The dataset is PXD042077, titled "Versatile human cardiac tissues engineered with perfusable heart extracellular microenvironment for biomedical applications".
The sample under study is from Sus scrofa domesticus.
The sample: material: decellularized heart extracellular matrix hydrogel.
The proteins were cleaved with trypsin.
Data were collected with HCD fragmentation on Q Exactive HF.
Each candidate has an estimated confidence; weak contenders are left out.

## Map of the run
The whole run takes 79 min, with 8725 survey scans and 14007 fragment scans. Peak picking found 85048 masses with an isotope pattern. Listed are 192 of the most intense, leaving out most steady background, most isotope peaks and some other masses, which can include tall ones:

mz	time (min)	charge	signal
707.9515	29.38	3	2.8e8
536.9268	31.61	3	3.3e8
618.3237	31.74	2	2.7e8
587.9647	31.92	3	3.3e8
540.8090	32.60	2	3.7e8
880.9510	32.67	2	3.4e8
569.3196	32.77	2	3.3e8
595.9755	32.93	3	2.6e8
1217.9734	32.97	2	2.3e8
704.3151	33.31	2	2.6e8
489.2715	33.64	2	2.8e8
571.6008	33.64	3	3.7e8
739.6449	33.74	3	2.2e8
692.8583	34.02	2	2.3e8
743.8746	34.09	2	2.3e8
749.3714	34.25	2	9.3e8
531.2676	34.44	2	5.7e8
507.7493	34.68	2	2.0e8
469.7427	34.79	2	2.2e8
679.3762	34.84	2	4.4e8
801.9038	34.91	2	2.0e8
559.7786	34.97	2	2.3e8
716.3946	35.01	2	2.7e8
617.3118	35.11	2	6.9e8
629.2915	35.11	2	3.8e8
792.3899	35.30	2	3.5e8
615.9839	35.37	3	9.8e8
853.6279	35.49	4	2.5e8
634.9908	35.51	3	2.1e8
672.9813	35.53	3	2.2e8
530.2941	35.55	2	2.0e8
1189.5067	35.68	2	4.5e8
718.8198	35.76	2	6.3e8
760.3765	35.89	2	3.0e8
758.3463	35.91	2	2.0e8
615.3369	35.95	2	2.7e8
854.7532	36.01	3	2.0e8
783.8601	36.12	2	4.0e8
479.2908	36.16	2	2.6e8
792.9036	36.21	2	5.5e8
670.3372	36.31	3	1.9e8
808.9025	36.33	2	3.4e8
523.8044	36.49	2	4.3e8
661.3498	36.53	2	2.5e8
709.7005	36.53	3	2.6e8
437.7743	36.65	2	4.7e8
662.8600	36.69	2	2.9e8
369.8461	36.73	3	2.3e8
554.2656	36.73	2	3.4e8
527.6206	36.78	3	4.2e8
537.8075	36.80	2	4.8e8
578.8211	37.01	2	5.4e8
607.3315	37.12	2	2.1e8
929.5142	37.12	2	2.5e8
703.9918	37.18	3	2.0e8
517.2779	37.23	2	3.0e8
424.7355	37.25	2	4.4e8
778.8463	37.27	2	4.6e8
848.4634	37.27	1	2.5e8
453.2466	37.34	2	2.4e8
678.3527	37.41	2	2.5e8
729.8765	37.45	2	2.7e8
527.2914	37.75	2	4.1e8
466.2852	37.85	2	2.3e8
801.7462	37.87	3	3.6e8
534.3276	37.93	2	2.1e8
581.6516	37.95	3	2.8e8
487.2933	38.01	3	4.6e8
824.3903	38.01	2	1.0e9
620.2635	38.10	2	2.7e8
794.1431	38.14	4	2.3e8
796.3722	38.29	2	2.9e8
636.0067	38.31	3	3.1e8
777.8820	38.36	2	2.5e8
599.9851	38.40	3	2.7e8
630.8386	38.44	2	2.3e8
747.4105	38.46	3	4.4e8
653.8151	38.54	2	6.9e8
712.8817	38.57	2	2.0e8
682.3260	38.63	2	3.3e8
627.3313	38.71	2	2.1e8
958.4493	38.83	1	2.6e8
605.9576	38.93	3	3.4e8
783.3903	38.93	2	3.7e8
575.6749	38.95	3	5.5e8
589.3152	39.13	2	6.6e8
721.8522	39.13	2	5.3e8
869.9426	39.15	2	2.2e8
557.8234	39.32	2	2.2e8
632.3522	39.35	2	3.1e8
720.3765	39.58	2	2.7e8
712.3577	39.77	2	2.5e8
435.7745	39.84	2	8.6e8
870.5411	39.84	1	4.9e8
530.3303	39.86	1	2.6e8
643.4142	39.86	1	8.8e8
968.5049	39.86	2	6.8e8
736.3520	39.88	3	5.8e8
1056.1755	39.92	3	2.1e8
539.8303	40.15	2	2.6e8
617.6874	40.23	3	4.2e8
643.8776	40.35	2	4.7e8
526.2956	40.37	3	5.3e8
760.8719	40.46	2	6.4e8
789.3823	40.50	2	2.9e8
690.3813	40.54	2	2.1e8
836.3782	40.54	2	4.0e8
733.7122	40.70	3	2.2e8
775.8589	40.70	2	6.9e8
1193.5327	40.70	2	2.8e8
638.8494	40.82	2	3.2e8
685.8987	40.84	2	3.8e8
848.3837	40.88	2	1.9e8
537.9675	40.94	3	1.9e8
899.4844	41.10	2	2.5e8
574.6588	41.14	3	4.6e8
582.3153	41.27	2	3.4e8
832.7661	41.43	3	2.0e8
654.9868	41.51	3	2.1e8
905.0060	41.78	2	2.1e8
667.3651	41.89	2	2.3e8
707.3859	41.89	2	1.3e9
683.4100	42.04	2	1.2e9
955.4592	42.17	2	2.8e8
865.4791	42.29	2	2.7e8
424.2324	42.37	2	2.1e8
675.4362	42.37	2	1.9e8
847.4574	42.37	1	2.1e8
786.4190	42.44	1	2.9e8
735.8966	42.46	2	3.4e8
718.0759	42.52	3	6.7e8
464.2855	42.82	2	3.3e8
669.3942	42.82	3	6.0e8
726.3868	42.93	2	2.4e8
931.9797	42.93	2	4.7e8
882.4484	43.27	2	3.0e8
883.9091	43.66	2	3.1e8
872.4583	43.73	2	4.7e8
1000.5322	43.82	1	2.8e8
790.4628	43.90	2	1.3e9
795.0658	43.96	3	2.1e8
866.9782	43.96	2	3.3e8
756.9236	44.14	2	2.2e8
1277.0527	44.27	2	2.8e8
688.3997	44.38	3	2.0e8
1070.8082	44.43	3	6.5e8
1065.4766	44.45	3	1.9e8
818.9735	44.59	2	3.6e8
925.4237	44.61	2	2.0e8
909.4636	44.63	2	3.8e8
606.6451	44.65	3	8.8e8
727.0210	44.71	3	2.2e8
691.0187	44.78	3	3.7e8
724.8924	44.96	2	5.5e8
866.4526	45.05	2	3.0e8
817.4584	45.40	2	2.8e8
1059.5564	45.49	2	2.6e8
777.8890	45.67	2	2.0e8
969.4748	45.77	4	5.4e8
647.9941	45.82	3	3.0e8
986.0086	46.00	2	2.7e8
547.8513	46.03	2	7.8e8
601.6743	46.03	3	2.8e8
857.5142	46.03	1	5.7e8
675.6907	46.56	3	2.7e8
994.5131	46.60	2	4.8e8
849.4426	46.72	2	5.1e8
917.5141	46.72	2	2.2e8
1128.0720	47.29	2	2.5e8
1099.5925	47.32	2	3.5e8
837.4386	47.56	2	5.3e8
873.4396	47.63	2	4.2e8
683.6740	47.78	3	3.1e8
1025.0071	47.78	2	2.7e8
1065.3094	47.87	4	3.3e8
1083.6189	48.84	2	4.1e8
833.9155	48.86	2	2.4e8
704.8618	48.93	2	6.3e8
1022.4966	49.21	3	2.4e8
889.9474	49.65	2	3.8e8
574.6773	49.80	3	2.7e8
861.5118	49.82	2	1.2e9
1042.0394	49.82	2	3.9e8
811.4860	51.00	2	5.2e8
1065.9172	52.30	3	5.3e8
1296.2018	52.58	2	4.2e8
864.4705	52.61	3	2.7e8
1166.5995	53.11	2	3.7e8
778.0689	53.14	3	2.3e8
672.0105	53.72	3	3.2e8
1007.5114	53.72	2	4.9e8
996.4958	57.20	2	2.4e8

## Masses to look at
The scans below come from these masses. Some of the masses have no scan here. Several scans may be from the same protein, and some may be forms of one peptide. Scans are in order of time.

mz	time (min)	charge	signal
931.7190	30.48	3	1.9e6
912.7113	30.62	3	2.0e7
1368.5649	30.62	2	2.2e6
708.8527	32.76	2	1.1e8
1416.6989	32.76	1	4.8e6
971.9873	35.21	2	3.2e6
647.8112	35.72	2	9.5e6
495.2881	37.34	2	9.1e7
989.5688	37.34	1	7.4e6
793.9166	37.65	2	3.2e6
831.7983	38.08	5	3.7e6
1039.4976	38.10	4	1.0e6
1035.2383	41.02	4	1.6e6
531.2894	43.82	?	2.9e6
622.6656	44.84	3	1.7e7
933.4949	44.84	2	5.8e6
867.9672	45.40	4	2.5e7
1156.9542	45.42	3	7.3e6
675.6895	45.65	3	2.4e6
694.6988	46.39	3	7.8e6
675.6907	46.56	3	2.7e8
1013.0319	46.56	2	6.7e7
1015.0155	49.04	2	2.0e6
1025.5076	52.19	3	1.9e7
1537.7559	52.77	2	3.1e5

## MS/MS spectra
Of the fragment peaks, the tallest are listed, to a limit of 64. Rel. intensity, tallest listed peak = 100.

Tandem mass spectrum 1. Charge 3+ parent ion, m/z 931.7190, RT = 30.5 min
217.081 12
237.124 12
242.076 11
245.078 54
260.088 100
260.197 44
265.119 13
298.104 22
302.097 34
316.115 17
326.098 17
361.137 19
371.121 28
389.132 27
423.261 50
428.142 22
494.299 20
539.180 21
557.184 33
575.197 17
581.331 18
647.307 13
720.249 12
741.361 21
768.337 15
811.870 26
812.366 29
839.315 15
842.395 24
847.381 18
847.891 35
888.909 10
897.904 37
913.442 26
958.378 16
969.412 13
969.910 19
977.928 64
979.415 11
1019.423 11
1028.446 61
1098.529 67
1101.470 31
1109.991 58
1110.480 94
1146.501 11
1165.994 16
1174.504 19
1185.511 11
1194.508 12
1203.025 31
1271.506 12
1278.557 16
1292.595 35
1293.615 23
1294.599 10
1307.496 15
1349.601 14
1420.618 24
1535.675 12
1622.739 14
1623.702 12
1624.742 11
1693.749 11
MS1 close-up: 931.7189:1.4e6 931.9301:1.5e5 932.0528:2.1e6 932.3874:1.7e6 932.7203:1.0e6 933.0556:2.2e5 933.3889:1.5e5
Assigned peaks: {"y2": 260.197, "y3": 423.261, "y4": 494.299, "y5": 581.331, "y6": 741.361, "y7": 842.395, "y8": 913.442, "y10": 1098.529, "y11": 1292.595, "y13": 1535.675, "y13 2+": 768.337, "y14": 1622.739, "y14 2+": 811.870, "y15": 1693.749, "y15 2+": 847.381, "y16 2+": 897.904, "y17 2+": 977.928, "y18 2+": 1028.446, "y19 2+": 1109.991, "y20 2+": 1174.504, "y21 2+": 1203.025, "b3": 260.088, "b4": 389.132, "b6": 575.197, "b8": 839.315, "y16-H2O 2+": 888.909, "y17-NH3 2+": 969.412, "y18-H2O 2+": 1019.423, "y19-NH3 2+": 1101.470, "y20-NH3 2+": 1165.994, "y21-NH3 2+": 1194.508, "b3-H2O": 242.076, "b4-H2O": 371.121, "b5-H2O": 428.142, "b6-H2O": 557.184, "b7-H2O": 720.249, "a4": 361.137, "int(DE-CO)": 217.081, "int(YT-CO)": 237.124, "int(DE)": 245.078, "int(YT)": 265.119, "int(EGE-H2O)": 298.104, "int(GDE)": 302.097, "int(EGE)": 316.115, "y14 2+ isotope": 812.366, "y17-NH3 2+ isotope": 969.910}
Best hit: SGDEGEYTC(cam)TASNEH(cam)GQATC(cam)SAYLK
Conf.: moderate, 75%

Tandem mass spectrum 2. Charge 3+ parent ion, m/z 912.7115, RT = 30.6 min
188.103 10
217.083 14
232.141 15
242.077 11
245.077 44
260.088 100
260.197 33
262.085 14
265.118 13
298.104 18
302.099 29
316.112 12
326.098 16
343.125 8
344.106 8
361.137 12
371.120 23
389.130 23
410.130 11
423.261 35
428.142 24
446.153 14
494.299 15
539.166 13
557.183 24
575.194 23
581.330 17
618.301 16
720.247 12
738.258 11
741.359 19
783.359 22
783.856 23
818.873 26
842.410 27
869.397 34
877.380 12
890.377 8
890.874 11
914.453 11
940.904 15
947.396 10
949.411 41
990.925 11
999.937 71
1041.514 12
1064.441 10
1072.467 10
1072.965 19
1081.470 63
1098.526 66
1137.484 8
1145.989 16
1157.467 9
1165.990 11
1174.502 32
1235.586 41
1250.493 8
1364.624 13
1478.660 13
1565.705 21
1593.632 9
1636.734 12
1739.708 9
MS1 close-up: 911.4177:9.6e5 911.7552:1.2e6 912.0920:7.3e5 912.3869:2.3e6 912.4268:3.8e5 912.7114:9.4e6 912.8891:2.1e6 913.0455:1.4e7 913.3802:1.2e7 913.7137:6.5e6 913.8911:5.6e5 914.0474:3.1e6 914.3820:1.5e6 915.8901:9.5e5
Assigned peaks: {"y2": 260.197, "y3": 423.261, "y4": 494.299, "y5": 581.330, "y6": 741.359, "y7": 842.410, "y9": 1041.514, "y10": 1098.526, "y11": 1235.586, "y11 2+": 618.301, "y12": 1364.624, "y13": 1478.660, "y14": 1565.705, "y14 2+": 783.359, "y15": 1636.734, "y15 2+": 818.873, "y16 2+": 869.397, "y17 2+": 949.411, "y18 2+": 999.937, "y19 2+": 1081.470, "y20 2+": 1145.989, "y21 2+": 1174.502, "b3": 260.088, "b4": 389.130, "b5": 446.153, "b6": 575.194, "b7": 738.258, "y17-NH3 2+": 940.904, "y18-H2O 2+": 990.925, "y19-H2O 2+": 1072.467, "y19-NH3 2+": 1072.965, "y20-NH3 2+": 1137.484, "y21-NH3 2+": 1165.990, "b3-H2O": 242.077, "b4-H2O": 371.120, "b5-H2O": 428.142, "b6-H2O": 557.183, "b7-H2O": 720.247, "a4": 361.137, "int(DE-CO)": 217.083, "int(DE)": 245.077, "int(TC(cam))": 262.085, "int(YT)": 265.118, "int(EGE-H2O)": 298.104, "int(GDE)": 302.099, "int(EGE)": 316.112, "y14 2+ isotope": 783.856}
Best hit: SGDEGEYTC(cam)TASNEHGQATC(cam)SAYLK
Conf.: very high, 99%

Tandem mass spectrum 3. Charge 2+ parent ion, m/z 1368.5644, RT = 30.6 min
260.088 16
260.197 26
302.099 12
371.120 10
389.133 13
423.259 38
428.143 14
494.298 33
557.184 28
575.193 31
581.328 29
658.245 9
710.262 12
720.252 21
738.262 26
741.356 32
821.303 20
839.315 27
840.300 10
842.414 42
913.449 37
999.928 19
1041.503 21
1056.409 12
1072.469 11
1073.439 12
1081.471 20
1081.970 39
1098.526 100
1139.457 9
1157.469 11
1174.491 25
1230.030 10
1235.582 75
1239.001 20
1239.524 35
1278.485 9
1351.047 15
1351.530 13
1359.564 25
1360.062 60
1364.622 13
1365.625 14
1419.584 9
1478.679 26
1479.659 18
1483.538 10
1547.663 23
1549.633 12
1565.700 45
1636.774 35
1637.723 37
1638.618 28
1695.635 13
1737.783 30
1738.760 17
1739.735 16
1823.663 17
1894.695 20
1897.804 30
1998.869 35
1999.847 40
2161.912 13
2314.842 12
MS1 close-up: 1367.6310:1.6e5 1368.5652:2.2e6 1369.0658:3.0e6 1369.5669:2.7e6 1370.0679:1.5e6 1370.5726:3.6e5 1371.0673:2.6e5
Same neutral mass as scan 2, in a different charge state and at about the same time. Recurring here: scan 2's y10, y11, y12, y13, y14, y18 2+, y19 2+ and y21 2+.
Assigned peaks: {"y2": 260.197, "y3": 423.259, "y4": 494.298, "y5": 581.328, "y6": 741.356, "y7": 842.414, "y8": 913.449, "y9": 1041.503, "y10": 1098.526, "y11": 1235.582, "y12": 1364.622, "y13": 1478.679, "y14": 1565.700, "y16": 1737.783, "y17": 1897.804, "y18": 1998.869, "y18 2+": 999.928, "y19": 2161.912, "y19 2+": 1081.471, "y21 2+": 1174.491, "y22 2+": 1239.001, "b3": 260.088, "b4": 389.133, "b6": 575.193, "b7": 738.262, "b8": 839.315, "b15": 1638.618, "b16": 1695.635, "b17": 1823.663, "b18": 1894.695, "y14-H2O": 1547.663, "y19-H2O 2+": 1072.469, "y22-H2O 2+": 1230.030, "b4-H2O": 371.120, "b5-H2O": 428.143, "b6-H2O": 557.184, "b7-H2O": 720.252, "b8-H2O": 821.303, "b14-H2O": 1483.538, "a7": 710.262, "precursor-H2O 2+": 1359.564, "precursor-NH3 2+": 1360.062, "int(GDE)": 302.099, "y19 2+ isotope": 1081.970, "y12 isotope": 1365.625}
Best hit: SGDEGEYTC(cam)TASNEHGQATC(cam)SAYLK
Conf.: very high, 99%

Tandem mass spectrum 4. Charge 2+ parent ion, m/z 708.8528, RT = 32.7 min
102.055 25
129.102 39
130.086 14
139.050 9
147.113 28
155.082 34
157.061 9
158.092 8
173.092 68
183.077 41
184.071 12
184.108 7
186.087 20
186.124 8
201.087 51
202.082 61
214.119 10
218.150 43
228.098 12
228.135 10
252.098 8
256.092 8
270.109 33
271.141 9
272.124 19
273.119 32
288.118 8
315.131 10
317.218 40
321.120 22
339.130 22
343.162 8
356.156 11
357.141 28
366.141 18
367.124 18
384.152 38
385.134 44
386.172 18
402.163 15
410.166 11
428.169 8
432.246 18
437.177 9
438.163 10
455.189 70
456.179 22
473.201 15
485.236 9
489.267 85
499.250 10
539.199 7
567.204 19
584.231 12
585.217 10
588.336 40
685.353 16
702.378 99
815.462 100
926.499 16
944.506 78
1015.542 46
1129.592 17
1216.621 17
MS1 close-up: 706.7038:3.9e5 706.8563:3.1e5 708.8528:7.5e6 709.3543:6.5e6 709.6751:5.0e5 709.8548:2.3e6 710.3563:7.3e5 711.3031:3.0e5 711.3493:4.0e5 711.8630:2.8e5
Assigned peaks: {"y1": 147.113, "y2": 218.150, "y3": 317.218, "y4": 432.246, "y5": 489.267, "y6": 588.336, "y7": 702.378, "y8": 815.462, "y9": 944.506, "y10": 1015.542, "y11": 1129.592, "y12": 1216.621, "b2": 201.087, "b3": 288.118, "b4": 402.163, "b5": 473.201, "y1-H2O": 129.102, "y1-NH3": 130.086, "y7-NH3": 685.353, "y9-H2O": 926.499, "b2-H2O": 183.077, "b3-H2O": 270.109, "b4-H2O": 384.152, "b4-NH3": 385.134, "b5-H2O": 455.189, "b6-H2O": 584.231, "b6-NH3": 585.217, "a1": 102.055, "a2": 173.092, "int(NA-CO)": 158.092, "int(SN-H2O)": 184.071, "int(NA)": 186.087, "int(NV-CO)": 186.124, "int(SN)": 202.082, "int(NV)": 214.119, "int(IN)": 228.135, "int(NVG)": 271.141, "int(VGD)": 272.124, "int(ASN)": 273.119, "int(NAE)": 315.131, "int(GDVA)": 343.162}
Best hit: EASNAEINVGDVAK
Conf.: very high, 99%

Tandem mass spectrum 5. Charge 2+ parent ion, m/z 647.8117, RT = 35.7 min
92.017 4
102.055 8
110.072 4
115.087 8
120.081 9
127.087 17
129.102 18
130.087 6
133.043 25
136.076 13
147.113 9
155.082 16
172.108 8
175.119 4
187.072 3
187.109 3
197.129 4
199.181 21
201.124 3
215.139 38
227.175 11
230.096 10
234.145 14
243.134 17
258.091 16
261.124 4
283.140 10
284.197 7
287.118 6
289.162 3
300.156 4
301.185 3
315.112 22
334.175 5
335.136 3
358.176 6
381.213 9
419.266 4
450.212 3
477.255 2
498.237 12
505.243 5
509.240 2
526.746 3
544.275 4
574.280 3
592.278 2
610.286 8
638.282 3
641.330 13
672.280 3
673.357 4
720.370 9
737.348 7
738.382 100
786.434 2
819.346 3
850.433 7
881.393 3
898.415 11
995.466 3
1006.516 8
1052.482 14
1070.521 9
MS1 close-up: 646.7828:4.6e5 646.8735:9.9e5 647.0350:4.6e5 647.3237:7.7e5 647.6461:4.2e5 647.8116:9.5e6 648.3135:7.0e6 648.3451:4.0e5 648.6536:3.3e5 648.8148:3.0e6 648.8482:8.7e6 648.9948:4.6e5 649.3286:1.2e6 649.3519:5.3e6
Assigned peaks: {"y1": 147.113, "y2": 234.145, "y3": 381.213, "y4": 544.275, "y5": 641.330, "y6": 738.382, "y7": 898.415, "y8": 995.466, "y8 2+": 498.237, "y9": 1052.482, "y9 2+": 526.746, "b2": 243.134, "b3": 300.156, "y1-H2O": 129.102, "y1-NH3": 130.087, "y6-H2O": 720.370, "y7-NH3": 881.393, "a2": 215.139, "int(GP-CO)": 127.087, "int(GP)": 155.082, "int(EG)": 187.072, "int(PC(cam)-CO)": 230.096, "int(PC(cam))": 258.091, "int(PY)": 261.124, "int(GPC(cam))": 315.112, "int(PPY)": 358.176, "int(PPYF)": 505.243, "int(PPYFS)": 592.278, "imm. E": 102.055, "imm. F": 120.081, "imm. C(cam)": 133.043, "imm. Y": 136.076}
Best hit: LEGPC(cam)PPYFSK
Conf.: very high, 99%

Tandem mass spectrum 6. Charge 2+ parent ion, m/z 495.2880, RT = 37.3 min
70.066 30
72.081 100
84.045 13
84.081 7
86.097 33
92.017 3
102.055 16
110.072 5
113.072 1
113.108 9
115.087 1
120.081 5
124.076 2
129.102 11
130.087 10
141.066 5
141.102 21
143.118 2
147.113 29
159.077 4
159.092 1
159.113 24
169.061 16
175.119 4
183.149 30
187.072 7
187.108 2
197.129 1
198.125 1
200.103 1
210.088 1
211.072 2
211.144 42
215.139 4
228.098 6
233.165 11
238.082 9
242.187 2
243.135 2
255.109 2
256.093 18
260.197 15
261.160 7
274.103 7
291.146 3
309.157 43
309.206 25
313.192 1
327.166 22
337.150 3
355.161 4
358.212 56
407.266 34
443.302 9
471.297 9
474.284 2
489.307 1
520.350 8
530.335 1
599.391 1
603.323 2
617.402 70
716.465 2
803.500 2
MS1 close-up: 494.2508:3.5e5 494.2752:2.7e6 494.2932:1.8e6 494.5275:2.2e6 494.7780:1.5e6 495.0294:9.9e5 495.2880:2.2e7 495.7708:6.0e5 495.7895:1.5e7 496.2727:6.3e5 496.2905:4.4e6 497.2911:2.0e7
Assigned peaks: {"y1": 147.113, "y2": 260.197, "y3": 407.266, "y4": 520.350, "y5": 617.402, "y5 2+": 309.206, "y6": 716.465, "y7": 803.500, "b2": 187.072, "b3": 274.103, "y1-H2O": 129.102, "y1-NH3": 130.087, "y2-H2O": 242.187, "b2-H2O": 169.061, "b3-H2O": 256.093, "b4-H2O": 355.161, "a1": 102.055, "a2": 159.077, "int(SV-CO)": 159.113, "int(PI-CO)": 183.149, "int(SV)": 187.108, "int(VP)": 197.129, "int(PI)": 211.144, "int(IF-CO)": 233.165, "int(IF)": 261.160, "int(PIF)": 358.212, "int(PIFI)": 471.297, "imm. P": 70.066, "imm. V": 72.081, "imm. E-H2O": 84.045, "imm. K-NH3": 84.081, "imm. L/I": 86.097, "imm. F": 120.081}
Best hit: EGSVPIFIK
Conf.: very high, 99%

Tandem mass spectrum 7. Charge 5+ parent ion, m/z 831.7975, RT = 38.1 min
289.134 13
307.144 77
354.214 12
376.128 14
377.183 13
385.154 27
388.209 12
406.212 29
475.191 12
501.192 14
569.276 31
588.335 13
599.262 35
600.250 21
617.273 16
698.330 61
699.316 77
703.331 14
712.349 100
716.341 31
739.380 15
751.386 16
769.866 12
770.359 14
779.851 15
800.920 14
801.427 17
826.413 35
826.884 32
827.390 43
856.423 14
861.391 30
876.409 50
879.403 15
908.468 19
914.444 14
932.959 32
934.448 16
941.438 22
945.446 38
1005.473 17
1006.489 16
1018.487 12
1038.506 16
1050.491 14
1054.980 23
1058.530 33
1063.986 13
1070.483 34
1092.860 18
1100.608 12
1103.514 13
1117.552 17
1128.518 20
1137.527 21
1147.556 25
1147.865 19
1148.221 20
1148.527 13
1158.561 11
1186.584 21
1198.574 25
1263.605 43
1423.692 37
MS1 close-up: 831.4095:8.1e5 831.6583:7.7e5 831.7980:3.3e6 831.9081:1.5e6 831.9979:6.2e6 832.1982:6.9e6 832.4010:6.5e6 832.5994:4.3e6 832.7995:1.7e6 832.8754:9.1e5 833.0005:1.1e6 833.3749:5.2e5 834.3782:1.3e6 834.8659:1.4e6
Assigned peaks: {"y2": 307.144, "y3": 406.212, "y4": 569.276, "y6": 739.380, "y7": 826.413, "y8": 941.438, "y9": 1070.483, "y10": 1198.574, "y12": 1423.692, "y12 2+": 712.349, "y13 2+": 769.866, "y14 2+": 826.884, "y16 2+": 932.959, "y17 2+": 1006.489, "y23 2+": 1263.605, "y28 3+": 1038.506, "y29 3+": 1092.860, "b5": 617.273, "b6": 716.341, "b7": 879.403, "y2-H2O": 289.134, "b3-NH3": 385.154, "b5-H2O": 599.262, "b5-NH3": 600.250, "b6-H2O": 698.330, "b6-NH3": 699.316, "b7-H2O": 861.391, "b19-NH3 2+": 1063.986, "b20-NH3 2+": 1137.527, "int(PQK)": 354.214, "int(C(cam)TN)": 376.128, "int(NVY)": 377.183, "int(IHH)": 388.209, "y14 2+ isotope": 827.390}
Best hit: QLC(cam)TNVYYTVIHHPDGSGTFIVNDPQKEDSGLYVC(cam)K
Conf.: very high, 99%

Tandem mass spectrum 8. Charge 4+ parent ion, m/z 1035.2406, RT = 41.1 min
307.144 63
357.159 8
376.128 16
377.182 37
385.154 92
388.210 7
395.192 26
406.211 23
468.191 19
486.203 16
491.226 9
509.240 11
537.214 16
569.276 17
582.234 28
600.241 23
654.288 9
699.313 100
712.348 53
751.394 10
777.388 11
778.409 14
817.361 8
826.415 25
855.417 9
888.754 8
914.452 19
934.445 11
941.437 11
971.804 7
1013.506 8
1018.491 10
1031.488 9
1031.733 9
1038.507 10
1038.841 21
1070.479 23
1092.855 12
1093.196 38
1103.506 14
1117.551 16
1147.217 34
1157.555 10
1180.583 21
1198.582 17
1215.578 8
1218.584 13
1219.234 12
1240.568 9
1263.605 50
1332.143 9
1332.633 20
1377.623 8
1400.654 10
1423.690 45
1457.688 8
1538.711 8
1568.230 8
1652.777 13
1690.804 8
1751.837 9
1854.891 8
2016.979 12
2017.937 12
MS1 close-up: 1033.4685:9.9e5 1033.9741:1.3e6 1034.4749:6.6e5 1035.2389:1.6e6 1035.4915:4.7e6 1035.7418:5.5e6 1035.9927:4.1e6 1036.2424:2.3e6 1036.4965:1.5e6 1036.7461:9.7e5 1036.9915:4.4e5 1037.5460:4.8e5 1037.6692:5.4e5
Relative to scan 7, this peptide measures about 17.02 Da lighter. The peaks in common include scan 7's y8, y9, y10, y12, y12 2+, y23 2+, y28 3+ and y29 3+. Moved by the same mass: scan 7's b5 to 600.241, b6 to 699.313.
Assigned peaks: {"y2": 307.144, "y3": 406.211, "y4": 569.276, "y7": 826.415, "y8": 941.437, "y9": 1070.479, "y10": 1198.582, "y12": 1423.690, "y12 2+": 712.348, "y13": 1538.711, "y14": 1652.777, "y15": 1751.837, "y21 2+": 1157.555, "y23 2+": 1263.605, "y24 2+": 1332.143, "y25 2+": 1400.654, "y26 3+": 971.804, "y28 3+": 1038.507, "y29 3+": 1092.855, "y30 3+": 1147.217, "b3": 385.154, "b4": 486.203, "b5": 600.241, "b6": 699.313, "b14 2+": 855.417, "y10-H2O": 1180.583, "b4-H2O": 468.191, "b5-H2O": 582.234, "b12-H2O": 1457.688, "a3": 357.159, "int(C(cam)TN)": 376.128, "int(NVY)": 377.182, "int(IHH)": 388.210, "y28 3+ isotope": 1038.841, "y29 3+ isotope": 1093.196, "y24 2+ isotope": 1332.633}
Best hit: (pyro)-QLC(cam)TNVYYTVIHHPDGSGTFIVNDPQKEDSGLYVC(cam)K
Conf.: very high, 99%

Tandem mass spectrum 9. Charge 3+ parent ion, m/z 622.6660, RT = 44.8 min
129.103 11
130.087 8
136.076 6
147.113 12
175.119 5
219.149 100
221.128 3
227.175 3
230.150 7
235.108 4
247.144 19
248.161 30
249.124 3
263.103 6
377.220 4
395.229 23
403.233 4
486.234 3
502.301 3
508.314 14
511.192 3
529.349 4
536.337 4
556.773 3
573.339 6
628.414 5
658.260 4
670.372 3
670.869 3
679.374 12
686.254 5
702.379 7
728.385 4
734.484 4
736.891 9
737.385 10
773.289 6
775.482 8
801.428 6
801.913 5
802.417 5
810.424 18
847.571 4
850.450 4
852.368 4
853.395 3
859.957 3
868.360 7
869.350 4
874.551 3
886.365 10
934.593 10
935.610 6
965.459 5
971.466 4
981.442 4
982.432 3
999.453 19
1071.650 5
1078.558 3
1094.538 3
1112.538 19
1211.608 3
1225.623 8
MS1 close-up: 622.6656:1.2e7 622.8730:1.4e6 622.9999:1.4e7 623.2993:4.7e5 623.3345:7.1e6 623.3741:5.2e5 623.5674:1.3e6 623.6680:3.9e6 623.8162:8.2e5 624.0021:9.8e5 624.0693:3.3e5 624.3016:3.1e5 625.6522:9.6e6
Assigned peaks: {"y1": 147.113, "y2": 248.161, "y3": 395.229, "y4": 508.314, "y6": 734.484, "y7": 847.571, "y8": 934.593, "y9": 1071.650, "y9 2+": 536.337, "y12 2+": 679.374, "y13 2+": 736.891, "y14 2+": 810.424, "y15 2+": 859.957, "b2": 247.144, "y1-H2O": 129.103, "y1-NH3": 130.087, "y2-H2O": 230.150, "y3-H2O": 377.220, "y12-H2O 2+": 670.372, "y12-NH3 2+": 670.869, "y13-NH3 2+": 728.385, "y14-H2O 2+": 801.428, "y14-NH3 2+": 801.913, "a2": 219.149, "int(FT-CO)": 221.128, "int(LI)": 227.175, "int(FD-CO)": 235.108, "int(FT)": 249.124, "int(FD)": 263.103, "y14-NH3 2+ isotope": 802.417}
Best hit: FVFDGNDHSLIILFTK
Conf.: very high, 99%
Looks chimeric with: APNDFKLHDFNVGGYIEAVLDR/4 at m/z 623.32, with y1 175.119, y3 403.233, y4 502.301, y5 573.339, y6 702.379

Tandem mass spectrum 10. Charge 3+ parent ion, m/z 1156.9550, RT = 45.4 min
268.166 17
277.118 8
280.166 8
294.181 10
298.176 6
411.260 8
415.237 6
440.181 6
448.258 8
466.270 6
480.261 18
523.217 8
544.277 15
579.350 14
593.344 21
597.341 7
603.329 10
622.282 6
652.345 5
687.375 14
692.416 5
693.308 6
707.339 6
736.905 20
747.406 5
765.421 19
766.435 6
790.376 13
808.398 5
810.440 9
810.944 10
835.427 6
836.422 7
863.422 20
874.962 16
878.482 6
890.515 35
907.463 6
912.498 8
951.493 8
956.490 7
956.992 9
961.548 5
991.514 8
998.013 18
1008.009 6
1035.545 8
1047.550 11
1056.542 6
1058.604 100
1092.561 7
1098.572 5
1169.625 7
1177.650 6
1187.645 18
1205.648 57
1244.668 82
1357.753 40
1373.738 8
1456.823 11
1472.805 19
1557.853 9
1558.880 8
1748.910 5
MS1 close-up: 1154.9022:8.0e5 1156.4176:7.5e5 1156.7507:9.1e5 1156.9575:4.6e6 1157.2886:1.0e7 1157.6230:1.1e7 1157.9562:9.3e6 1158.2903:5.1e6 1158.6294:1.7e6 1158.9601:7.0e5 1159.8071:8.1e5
Assigned peaks: {"y2": 294.181, "y3": 480.261, "y4": 593.344, "y5": 692.416, "y7": 890.515, "y8": 961.548, "y9": 1058.604, "y10": 1187.645, "y11": 1244.668, "y12": 1357.753, "y13": 1456.823, "y14": 1557.853, "b9": 1035.545, "b10": 1092.561, "b11": 1205.648, "b11 2+": 603.329, "b13": 1373.738, "b13 2+": 687.375, "b14": 1472.805, "b14 2+": 736.905, "b15 2+": 810.440, "b16": 1748.910, "b16 2+": 874.962, "b17 2+": 956.490, "b19 2+": 1056.542, "y10-H2O": 1169.625, "b18-H2O 2+": 998.013, "b19-H2O 2+": 1047.550, "a11": 1177.650, "int(GLP)": 268.166, "int(FE)": 277.118, "int(PTV-H2O)": 280.166, "int(PTV)": 298.176, "int(PTVL)": 411.260, "int(PAVF)": 415.237, "int(FEY)": 440.181, "int(PAPTV)": 466.270, "int(PAVFE)": 544.277, "int(PAPTVL)": 579.350, "int(PTVLW)": 597.341, "int(PAVFEY)": 707.339, "b15 2+ isotope": 810.944, "b17 2+ isotope": 956.992}
Best hit: TLKPVHC(cam)AQGLPAVFEYTVLGEPAPTVLWFK
Conf.: very high, 99%

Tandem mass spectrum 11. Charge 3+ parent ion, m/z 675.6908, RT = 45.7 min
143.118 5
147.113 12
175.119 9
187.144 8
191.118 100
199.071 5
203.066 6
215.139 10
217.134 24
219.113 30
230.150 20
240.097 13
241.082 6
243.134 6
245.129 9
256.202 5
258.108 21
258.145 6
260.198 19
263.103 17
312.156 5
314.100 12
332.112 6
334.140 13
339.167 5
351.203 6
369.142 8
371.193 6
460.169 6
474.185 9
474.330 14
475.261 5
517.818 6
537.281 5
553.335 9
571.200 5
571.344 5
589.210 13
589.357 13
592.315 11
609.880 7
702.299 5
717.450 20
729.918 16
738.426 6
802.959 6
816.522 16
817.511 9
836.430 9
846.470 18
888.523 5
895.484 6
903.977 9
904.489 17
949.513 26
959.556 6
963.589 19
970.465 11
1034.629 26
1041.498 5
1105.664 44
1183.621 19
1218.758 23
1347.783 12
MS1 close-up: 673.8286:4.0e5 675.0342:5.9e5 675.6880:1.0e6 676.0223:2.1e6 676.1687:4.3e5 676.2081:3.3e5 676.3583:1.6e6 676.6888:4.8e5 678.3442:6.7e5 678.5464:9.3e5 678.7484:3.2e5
Assigned peaks: {"y1": 147.113, "y2": 260.198, "y3 2+": 187.144, "y4": 474.330, "y5": 589.357, "y6": 717.450, "y7": 816.522, "y8": 963.589, "y9": 1034.629, "y9 2+": 517.818, "y10": 1105.664, "y10 2+": 553.335, "y11": 1218.758, "y11 2+": 609.880, "y12": 1347.783, "y13 2+": 738.426, "y14 2+": 802.959, "y15 2+": 846.470, "y16 2+": 903.977, "b2": 219.113, "b3": 334.140, "y5-H2O": 571.344, "y13-NH3 2+": 729.918, "a2": 191.118, "int(DS)": 203.066, "int(TI)": 215.139, "int(EQ-H2O)": 240.097, "int(EI)": 243.134, "int(EQ)": 258.108, "int(FD)": 263.103, "int(DSE-H2O)": 314.100, "int(DSE)": 332.112, "int(QEI)": 371.193, "int(DSEQ)": 460.169, "int(SEQE)": 474.185}
Best hit: AFDSEQEIAAFVKDTILK
Conf.: very high, 99%

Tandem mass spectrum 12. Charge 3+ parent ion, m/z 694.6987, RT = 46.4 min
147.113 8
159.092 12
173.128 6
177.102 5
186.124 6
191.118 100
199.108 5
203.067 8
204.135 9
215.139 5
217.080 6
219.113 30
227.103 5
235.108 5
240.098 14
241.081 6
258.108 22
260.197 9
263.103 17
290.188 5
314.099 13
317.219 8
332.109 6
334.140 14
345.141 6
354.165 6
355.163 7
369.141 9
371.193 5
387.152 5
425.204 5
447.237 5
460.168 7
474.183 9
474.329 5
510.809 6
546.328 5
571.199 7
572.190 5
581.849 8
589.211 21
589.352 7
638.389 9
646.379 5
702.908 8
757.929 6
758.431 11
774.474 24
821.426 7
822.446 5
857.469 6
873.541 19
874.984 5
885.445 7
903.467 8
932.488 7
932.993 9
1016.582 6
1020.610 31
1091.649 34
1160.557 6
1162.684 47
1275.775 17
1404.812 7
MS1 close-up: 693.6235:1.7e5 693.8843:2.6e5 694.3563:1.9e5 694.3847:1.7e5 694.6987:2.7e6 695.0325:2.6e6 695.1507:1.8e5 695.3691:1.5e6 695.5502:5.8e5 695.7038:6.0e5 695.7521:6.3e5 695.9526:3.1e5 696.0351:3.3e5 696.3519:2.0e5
Assigned peaks: {"y1": 147.113, "y2": 260.197, "y4": 474.329, "y5": 589.352, "y6": 774.474, "y7": 873.541, "y8": 1020.610, "y8 2+": 510.809, "y9": 1091.649, "y9 2+": 546.328, "y10": 1162.684, "y10 2+": 581.849, "y11": 1275.775, "y11 2+": 638.389, "y12": 1404.812, "y12 2+": 702.908, "y15 2+": 874.984, "y16 2+": 932.488, "b2": 219.113, "b3": 334.140, "y13-H2O 2+": 757.929, "y13-NH3 2+": 758.431, "a2": 191.118, "int(DS)": 203.067, "int(TI)": 215.139, "int(SE)": 217.080, "int(FD-CO)": 235.108, "int(EQ-H2O)": 240.098, "int(EQ)": 258.108, "int(FD)": 263.103, "int(DSE-H2O)": 314.099, "int(DSE)": 332.109, "int(SEQ)": 345.141, "int(EQE-H2O)": 369.141, "int(QEI)": 371.193, "int(EQE)": 387.152, "int(DSEQ)": 460.168, "int(SEQE)": 474.183, "y16 2+ isotope": 932.993}
Best hit: AFDSEQEIAAFVK(cam)DTILK
Conf.: low, 40%
Also possible: AFDSEQEIAAFVKD(cam)TILK [very low, 30%]

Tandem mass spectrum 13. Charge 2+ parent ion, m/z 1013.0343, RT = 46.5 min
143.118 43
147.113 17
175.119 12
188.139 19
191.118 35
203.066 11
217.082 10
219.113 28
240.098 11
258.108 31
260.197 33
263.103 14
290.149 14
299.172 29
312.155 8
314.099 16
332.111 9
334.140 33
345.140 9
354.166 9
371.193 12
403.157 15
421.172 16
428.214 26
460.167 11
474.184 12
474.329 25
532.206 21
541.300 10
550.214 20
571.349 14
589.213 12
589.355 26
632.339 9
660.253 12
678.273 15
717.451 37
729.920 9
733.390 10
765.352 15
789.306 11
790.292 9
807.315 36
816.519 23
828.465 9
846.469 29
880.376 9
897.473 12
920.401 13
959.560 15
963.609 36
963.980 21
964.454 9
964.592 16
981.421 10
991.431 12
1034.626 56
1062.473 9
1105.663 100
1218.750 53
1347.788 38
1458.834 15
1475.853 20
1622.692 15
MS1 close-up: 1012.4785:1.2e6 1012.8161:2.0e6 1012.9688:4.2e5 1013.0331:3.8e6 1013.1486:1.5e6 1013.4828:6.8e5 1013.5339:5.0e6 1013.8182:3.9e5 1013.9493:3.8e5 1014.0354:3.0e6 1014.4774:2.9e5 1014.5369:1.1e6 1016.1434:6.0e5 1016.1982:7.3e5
The same neutral mass as scan 11, in a different charge state. Shared peaks include scan 11's y5, y6, y7, y9, y10, y11, y12 and y15 2+.
Assigned peaks: {"y1": 147.113, "y2": 260.197, "y4": 474.329, "y5": 589.355, "y6": 717.451, "y7": 816.519, "y9": 1034.626, "y10": 1105.663, "y11": 1218.750, "y12": 1347.788, "y13": 1475.853, "y15 2+": 846.469, "b2": 219.113, "b3": 334.140, "b4": 421.172, "b5": 550.214, "b6": 678.273, "b7": 807.315, "b8": 920.401, "b9": 991.431, "b10": 1062.473, "y5-H2O": 571.349, "y13-NH3": 1458.834, "y13-NH3 2+": 729.920, "b4-H2O": 403.157, "b5-H2O": 532.206, "b7-H2O": 789.306, "b7-NH3": 790.292, "a2": 191.118, "int(DS)": 203.066, "int(SE)": 217.082, "int(EQ-H2O)": 240.098, "int(EQ)": 258.108, "int(FD)": 263.103, "int(AAF)": 290.149, "int(DSE-H2O)": 314.099, "int(DSE)": 332.111, "int(SEQ)": 345.140, "int(QEI)": 371.193, "int(DSEQ)": 460.167, "int(SEQE)": 474.184}
Best hit: AFDSEQEIAAFVKDTILK
Conf.: very high, 99%

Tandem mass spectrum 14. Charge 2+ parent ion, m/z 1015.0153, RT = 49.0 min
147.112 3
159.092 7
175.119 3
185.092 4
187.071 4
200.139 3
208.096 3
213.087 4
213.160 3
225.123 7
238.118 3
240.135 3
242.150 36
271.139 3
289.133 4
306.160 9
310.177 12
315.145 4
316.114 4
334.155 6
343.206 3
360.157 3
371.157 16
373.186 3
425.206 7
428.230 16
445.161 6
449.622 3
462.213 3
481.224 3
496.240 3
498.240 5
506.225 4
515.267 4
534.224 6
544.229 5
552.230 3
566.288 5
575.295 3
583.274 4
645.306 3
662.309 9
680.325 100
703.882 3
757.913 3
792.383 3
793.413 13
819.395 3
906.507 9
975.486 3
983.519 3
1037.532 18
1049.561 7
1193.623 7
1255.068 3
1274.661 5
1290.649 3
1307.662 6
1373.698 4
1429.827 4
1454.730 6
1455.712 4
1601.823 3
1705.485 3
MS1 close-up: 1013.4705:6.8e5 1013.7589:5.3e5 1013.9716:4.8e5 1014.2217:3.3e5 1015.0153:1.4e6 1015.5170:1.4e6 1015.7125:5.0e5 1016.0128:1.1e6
Assigned peaks: {"y1": 147.112, "y2": 310.177, "y3": 425.206, "y4": 496.240, "y5": 583.274, "y6": 680.325, "y7": 793.413, "y8": 906.507, "y9": 1037.532, "y11": 1193.623, "y12": 1307.662, "y13": 1454.730, "y14": 1601.823, "b2": 242.150, "b3": 428.230, "b4": 575.295, "y6-H2O": 662.309, "y12-NH3": 1290.649, "b2-NH3": 225.123, "b6-NH3": 819.395, "b8-NH3": 975.486, "int(PS)": 185.092, "int(AD)": 187.071, "int(NGV)": 271.139, "int(WF-CO)": 306.160, "int(QW)": 315.145, "int(WF)": 334.155, "int(PSAD)": 371.157, "int(QWF)": 462.213, "int(WFF)": 481.224, "imm. W": 159.092}
Best hit: IQWFFNGVMLIPSADYK
Conf.: very high, 99%

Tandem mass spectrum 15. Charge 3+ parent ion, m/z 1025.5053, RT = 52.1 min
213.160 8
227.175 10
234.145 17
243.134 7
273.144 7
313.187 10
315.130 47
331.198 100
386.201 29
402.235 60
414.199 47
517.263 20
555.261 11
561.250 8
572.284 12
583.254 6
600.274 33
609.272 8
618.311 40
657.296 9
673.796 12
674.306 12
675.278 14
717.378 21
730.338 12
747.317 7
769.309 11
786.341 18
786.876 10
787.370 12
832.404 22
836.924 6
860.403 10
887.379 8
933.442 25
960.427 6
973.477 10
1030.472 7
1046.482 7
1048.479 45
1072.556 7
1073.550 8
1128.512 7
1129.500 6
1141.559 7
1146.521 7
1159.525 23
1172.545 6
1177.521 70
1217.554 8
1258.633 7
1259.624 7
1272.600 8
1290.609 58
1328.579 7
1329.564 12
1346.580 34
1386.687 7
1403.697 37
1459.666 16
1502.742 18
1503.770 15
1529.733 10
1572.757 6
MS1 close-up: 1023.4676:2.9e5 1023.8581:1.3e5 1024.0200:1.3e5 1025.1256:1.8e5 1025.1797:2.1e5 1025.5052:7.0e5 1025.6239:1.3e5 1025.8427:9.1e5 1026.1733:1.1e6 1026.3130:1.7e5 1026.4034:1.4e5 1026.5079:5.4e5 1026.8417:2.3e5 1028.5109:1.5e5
Assigned peaks: {"y2": 234.145, "y3": 331.198, "y4": 402.235, "y5": 517.263, "y6": 618.311, "y7": 717.378, "y8": 832.404, "y9": 933.442, "y10": 1048.479, "y11": 1177.521, "y12": 1290.609, "y13": 1403.697, "y14": 1502.742, "b3": 315.130, "b4": 414.199, "b5": 600.274, "b6": 657.296, "b7": 786.341, "b8": 887.379, "b11": 1146.521, "b12": 1217.554, "b13": 1346.580, "b14": 1459.666, "b15": 1572.757, "y3-H2O": 313.187, "y10-H2O": 1030.472, "y11-H2O": 1159.525, "y12-H2O": 1272.600, "b5-NH3": 583.254, "b7-NH3": 769.309, "b13-H2O": 1328.579, "b13-NH3": 1329.564, "a4": 386.201, "a5": 572.284, "int(LV)": 213.160, "int(LL)": 227.175, "int(EL)": 243.134}
Best hit: AENVWGETTSAAELLVLLEDTDVTDAPSK
Conf.: very high, 99%

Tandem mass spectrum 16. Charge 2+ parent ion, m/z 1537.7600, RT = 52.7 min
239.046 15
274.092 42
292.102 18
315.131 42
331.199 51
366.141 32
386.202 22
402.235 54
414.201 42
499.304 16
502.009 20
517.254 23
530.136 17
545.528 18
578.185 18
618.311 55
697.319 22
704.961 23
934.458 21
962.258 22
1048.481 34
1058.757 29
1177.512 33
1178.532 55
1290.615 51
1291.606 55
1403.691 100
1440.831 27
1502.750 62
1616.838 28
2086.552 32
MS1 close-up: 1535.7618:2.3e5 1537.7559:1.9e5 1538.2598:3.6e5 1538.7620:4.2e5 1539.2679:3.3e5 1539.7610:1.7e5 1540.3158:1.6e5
The same neutral mass as scan 15, in a different charge state. Shared peaks include that scan's y3, y4, y6, y10, y11, y12, y13 and y14.
Assigned peaks: {"y3": 331.199, "y4": 402.235, "y6": 618.311, "y10": 1048.481, "y11": 1177.512, "y12": 1290.615, "y13": 1403.691, "y14": 1502.750, "b3": 315.131, "b4": 414.201, "a4": 386.202}
Best hit: AENVWGETTSAAELLVLLEDTDVTDAPSK
Conf.: high, 90%

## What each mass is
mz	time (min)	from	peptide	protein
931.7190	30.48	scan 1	SGDEGEYTC(cam)TASNEH(cam)GQATC(cam)SAYLK (uncertain)	Titin (A0A8D0P1X1), if the peptide is right
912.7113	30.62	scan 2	SGDEGEYTC(cam)TASNEHGQATC(cam)SAYLK	Titin (A0A8D0P1X1)
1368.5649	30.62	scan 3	SGDEGEYTC(cam)TASNEHGQATC(cam)SAYLK	Titin (A0A8D0P1X1)
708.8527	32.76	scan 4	EASNAEINVGDVAK	Titin (A0A8D0P1X1)
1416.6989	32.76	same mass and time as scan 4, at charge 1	EASNAEINVGDVAK	Titin (A0A8D0P1X1)
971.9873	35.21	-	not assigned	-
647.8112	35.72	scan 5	LEGPC(cam)PPYFSK	Titin (A0A8D0P1X1)
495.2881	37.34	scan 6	EGSVPIFIK	Titin (A0A8D0P1X1)
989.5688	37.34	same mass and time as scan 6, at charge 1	EGSVPIFIK	Titin (A0A8D0P1X1)
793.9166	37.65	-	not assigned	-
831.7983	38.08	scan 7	QLC(cam)TNVYYTVIHHPDGSGTFIVNDPQKEDSGLYVC(cam)K	Titin (A0A8D0P1X1)
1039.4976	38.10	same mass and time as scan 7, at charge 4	QLC(cam)TNVYYTVIHHPDGSGTFIVNDPQKEDSGLYVC(cam)K	Titin (A0A8D0P1X1)
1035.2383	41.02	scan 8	(pyro)-QLC(cam)TNVYYTVIHHPDGSGTFIVNDPQKEDSGLYVC(cam)K	Titin (A0A8D0P1X1)
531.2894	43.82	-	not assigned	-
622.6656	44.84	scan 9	FVFDGNDHSLIILFTK	Titin (A0A8D0P1X1)
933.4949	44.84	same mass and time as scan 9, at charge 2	FVFDGNDHSLIILFTK	Titin (A0A8D0P1X1)
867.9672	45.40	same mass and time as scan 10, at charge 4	TLKPVHC(cam)AQGLPAVFEYTVLGEPAPTVLWFK	Titin (A0A8D0P1X1)
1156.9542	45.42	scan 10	TLKPVHC(cam)AQGLPAVFEYTVLGEPAPTVLWFK	Titin (A0A8D0P1X1)
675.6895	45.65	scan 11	AFDSEQEIAAFVKDTILK	Titin (A0A8D0P1X1)
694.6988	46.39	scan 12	AFDSEQEIAAFVK(cam)DTILK (only a guess)	Titin (A0A8D0P1X1), if the peptide is right
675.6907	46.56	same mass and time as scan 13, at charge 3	AFDSEQEIAAFVKDTILK	Titin (A0A8D0P1X1)
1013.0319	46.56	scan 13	AFDSEQEIAAFVKDTILK	Titin (A0A8D0P1X1)
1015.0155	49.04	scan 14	IQWFFNGVMLIPSADYK	Titin (A0A8D0P1X1)
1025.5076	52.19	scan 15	AENVWGETTSAAELLVLLEDTDVTDAPSK	Titin (A0A8D0P1X1)
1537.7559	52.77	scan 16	AENVWGETTSAAELLVLLEDTDVTDAPSK	Titin (A0A8D0P1X1)

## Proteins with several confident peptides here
- Scans 2, 3, 4, 5, 6, 7, 8, 9, 10, 11, 13, 14, 15 and 16: 10 peptides of Titin (A0A8D0P1X1). These scans cover residues 3572-3594, 3607-3664, 3686-3727, 3731-3795 and 3818-3835 of its 27034 residues. Scans 1 and 12 may belong here too.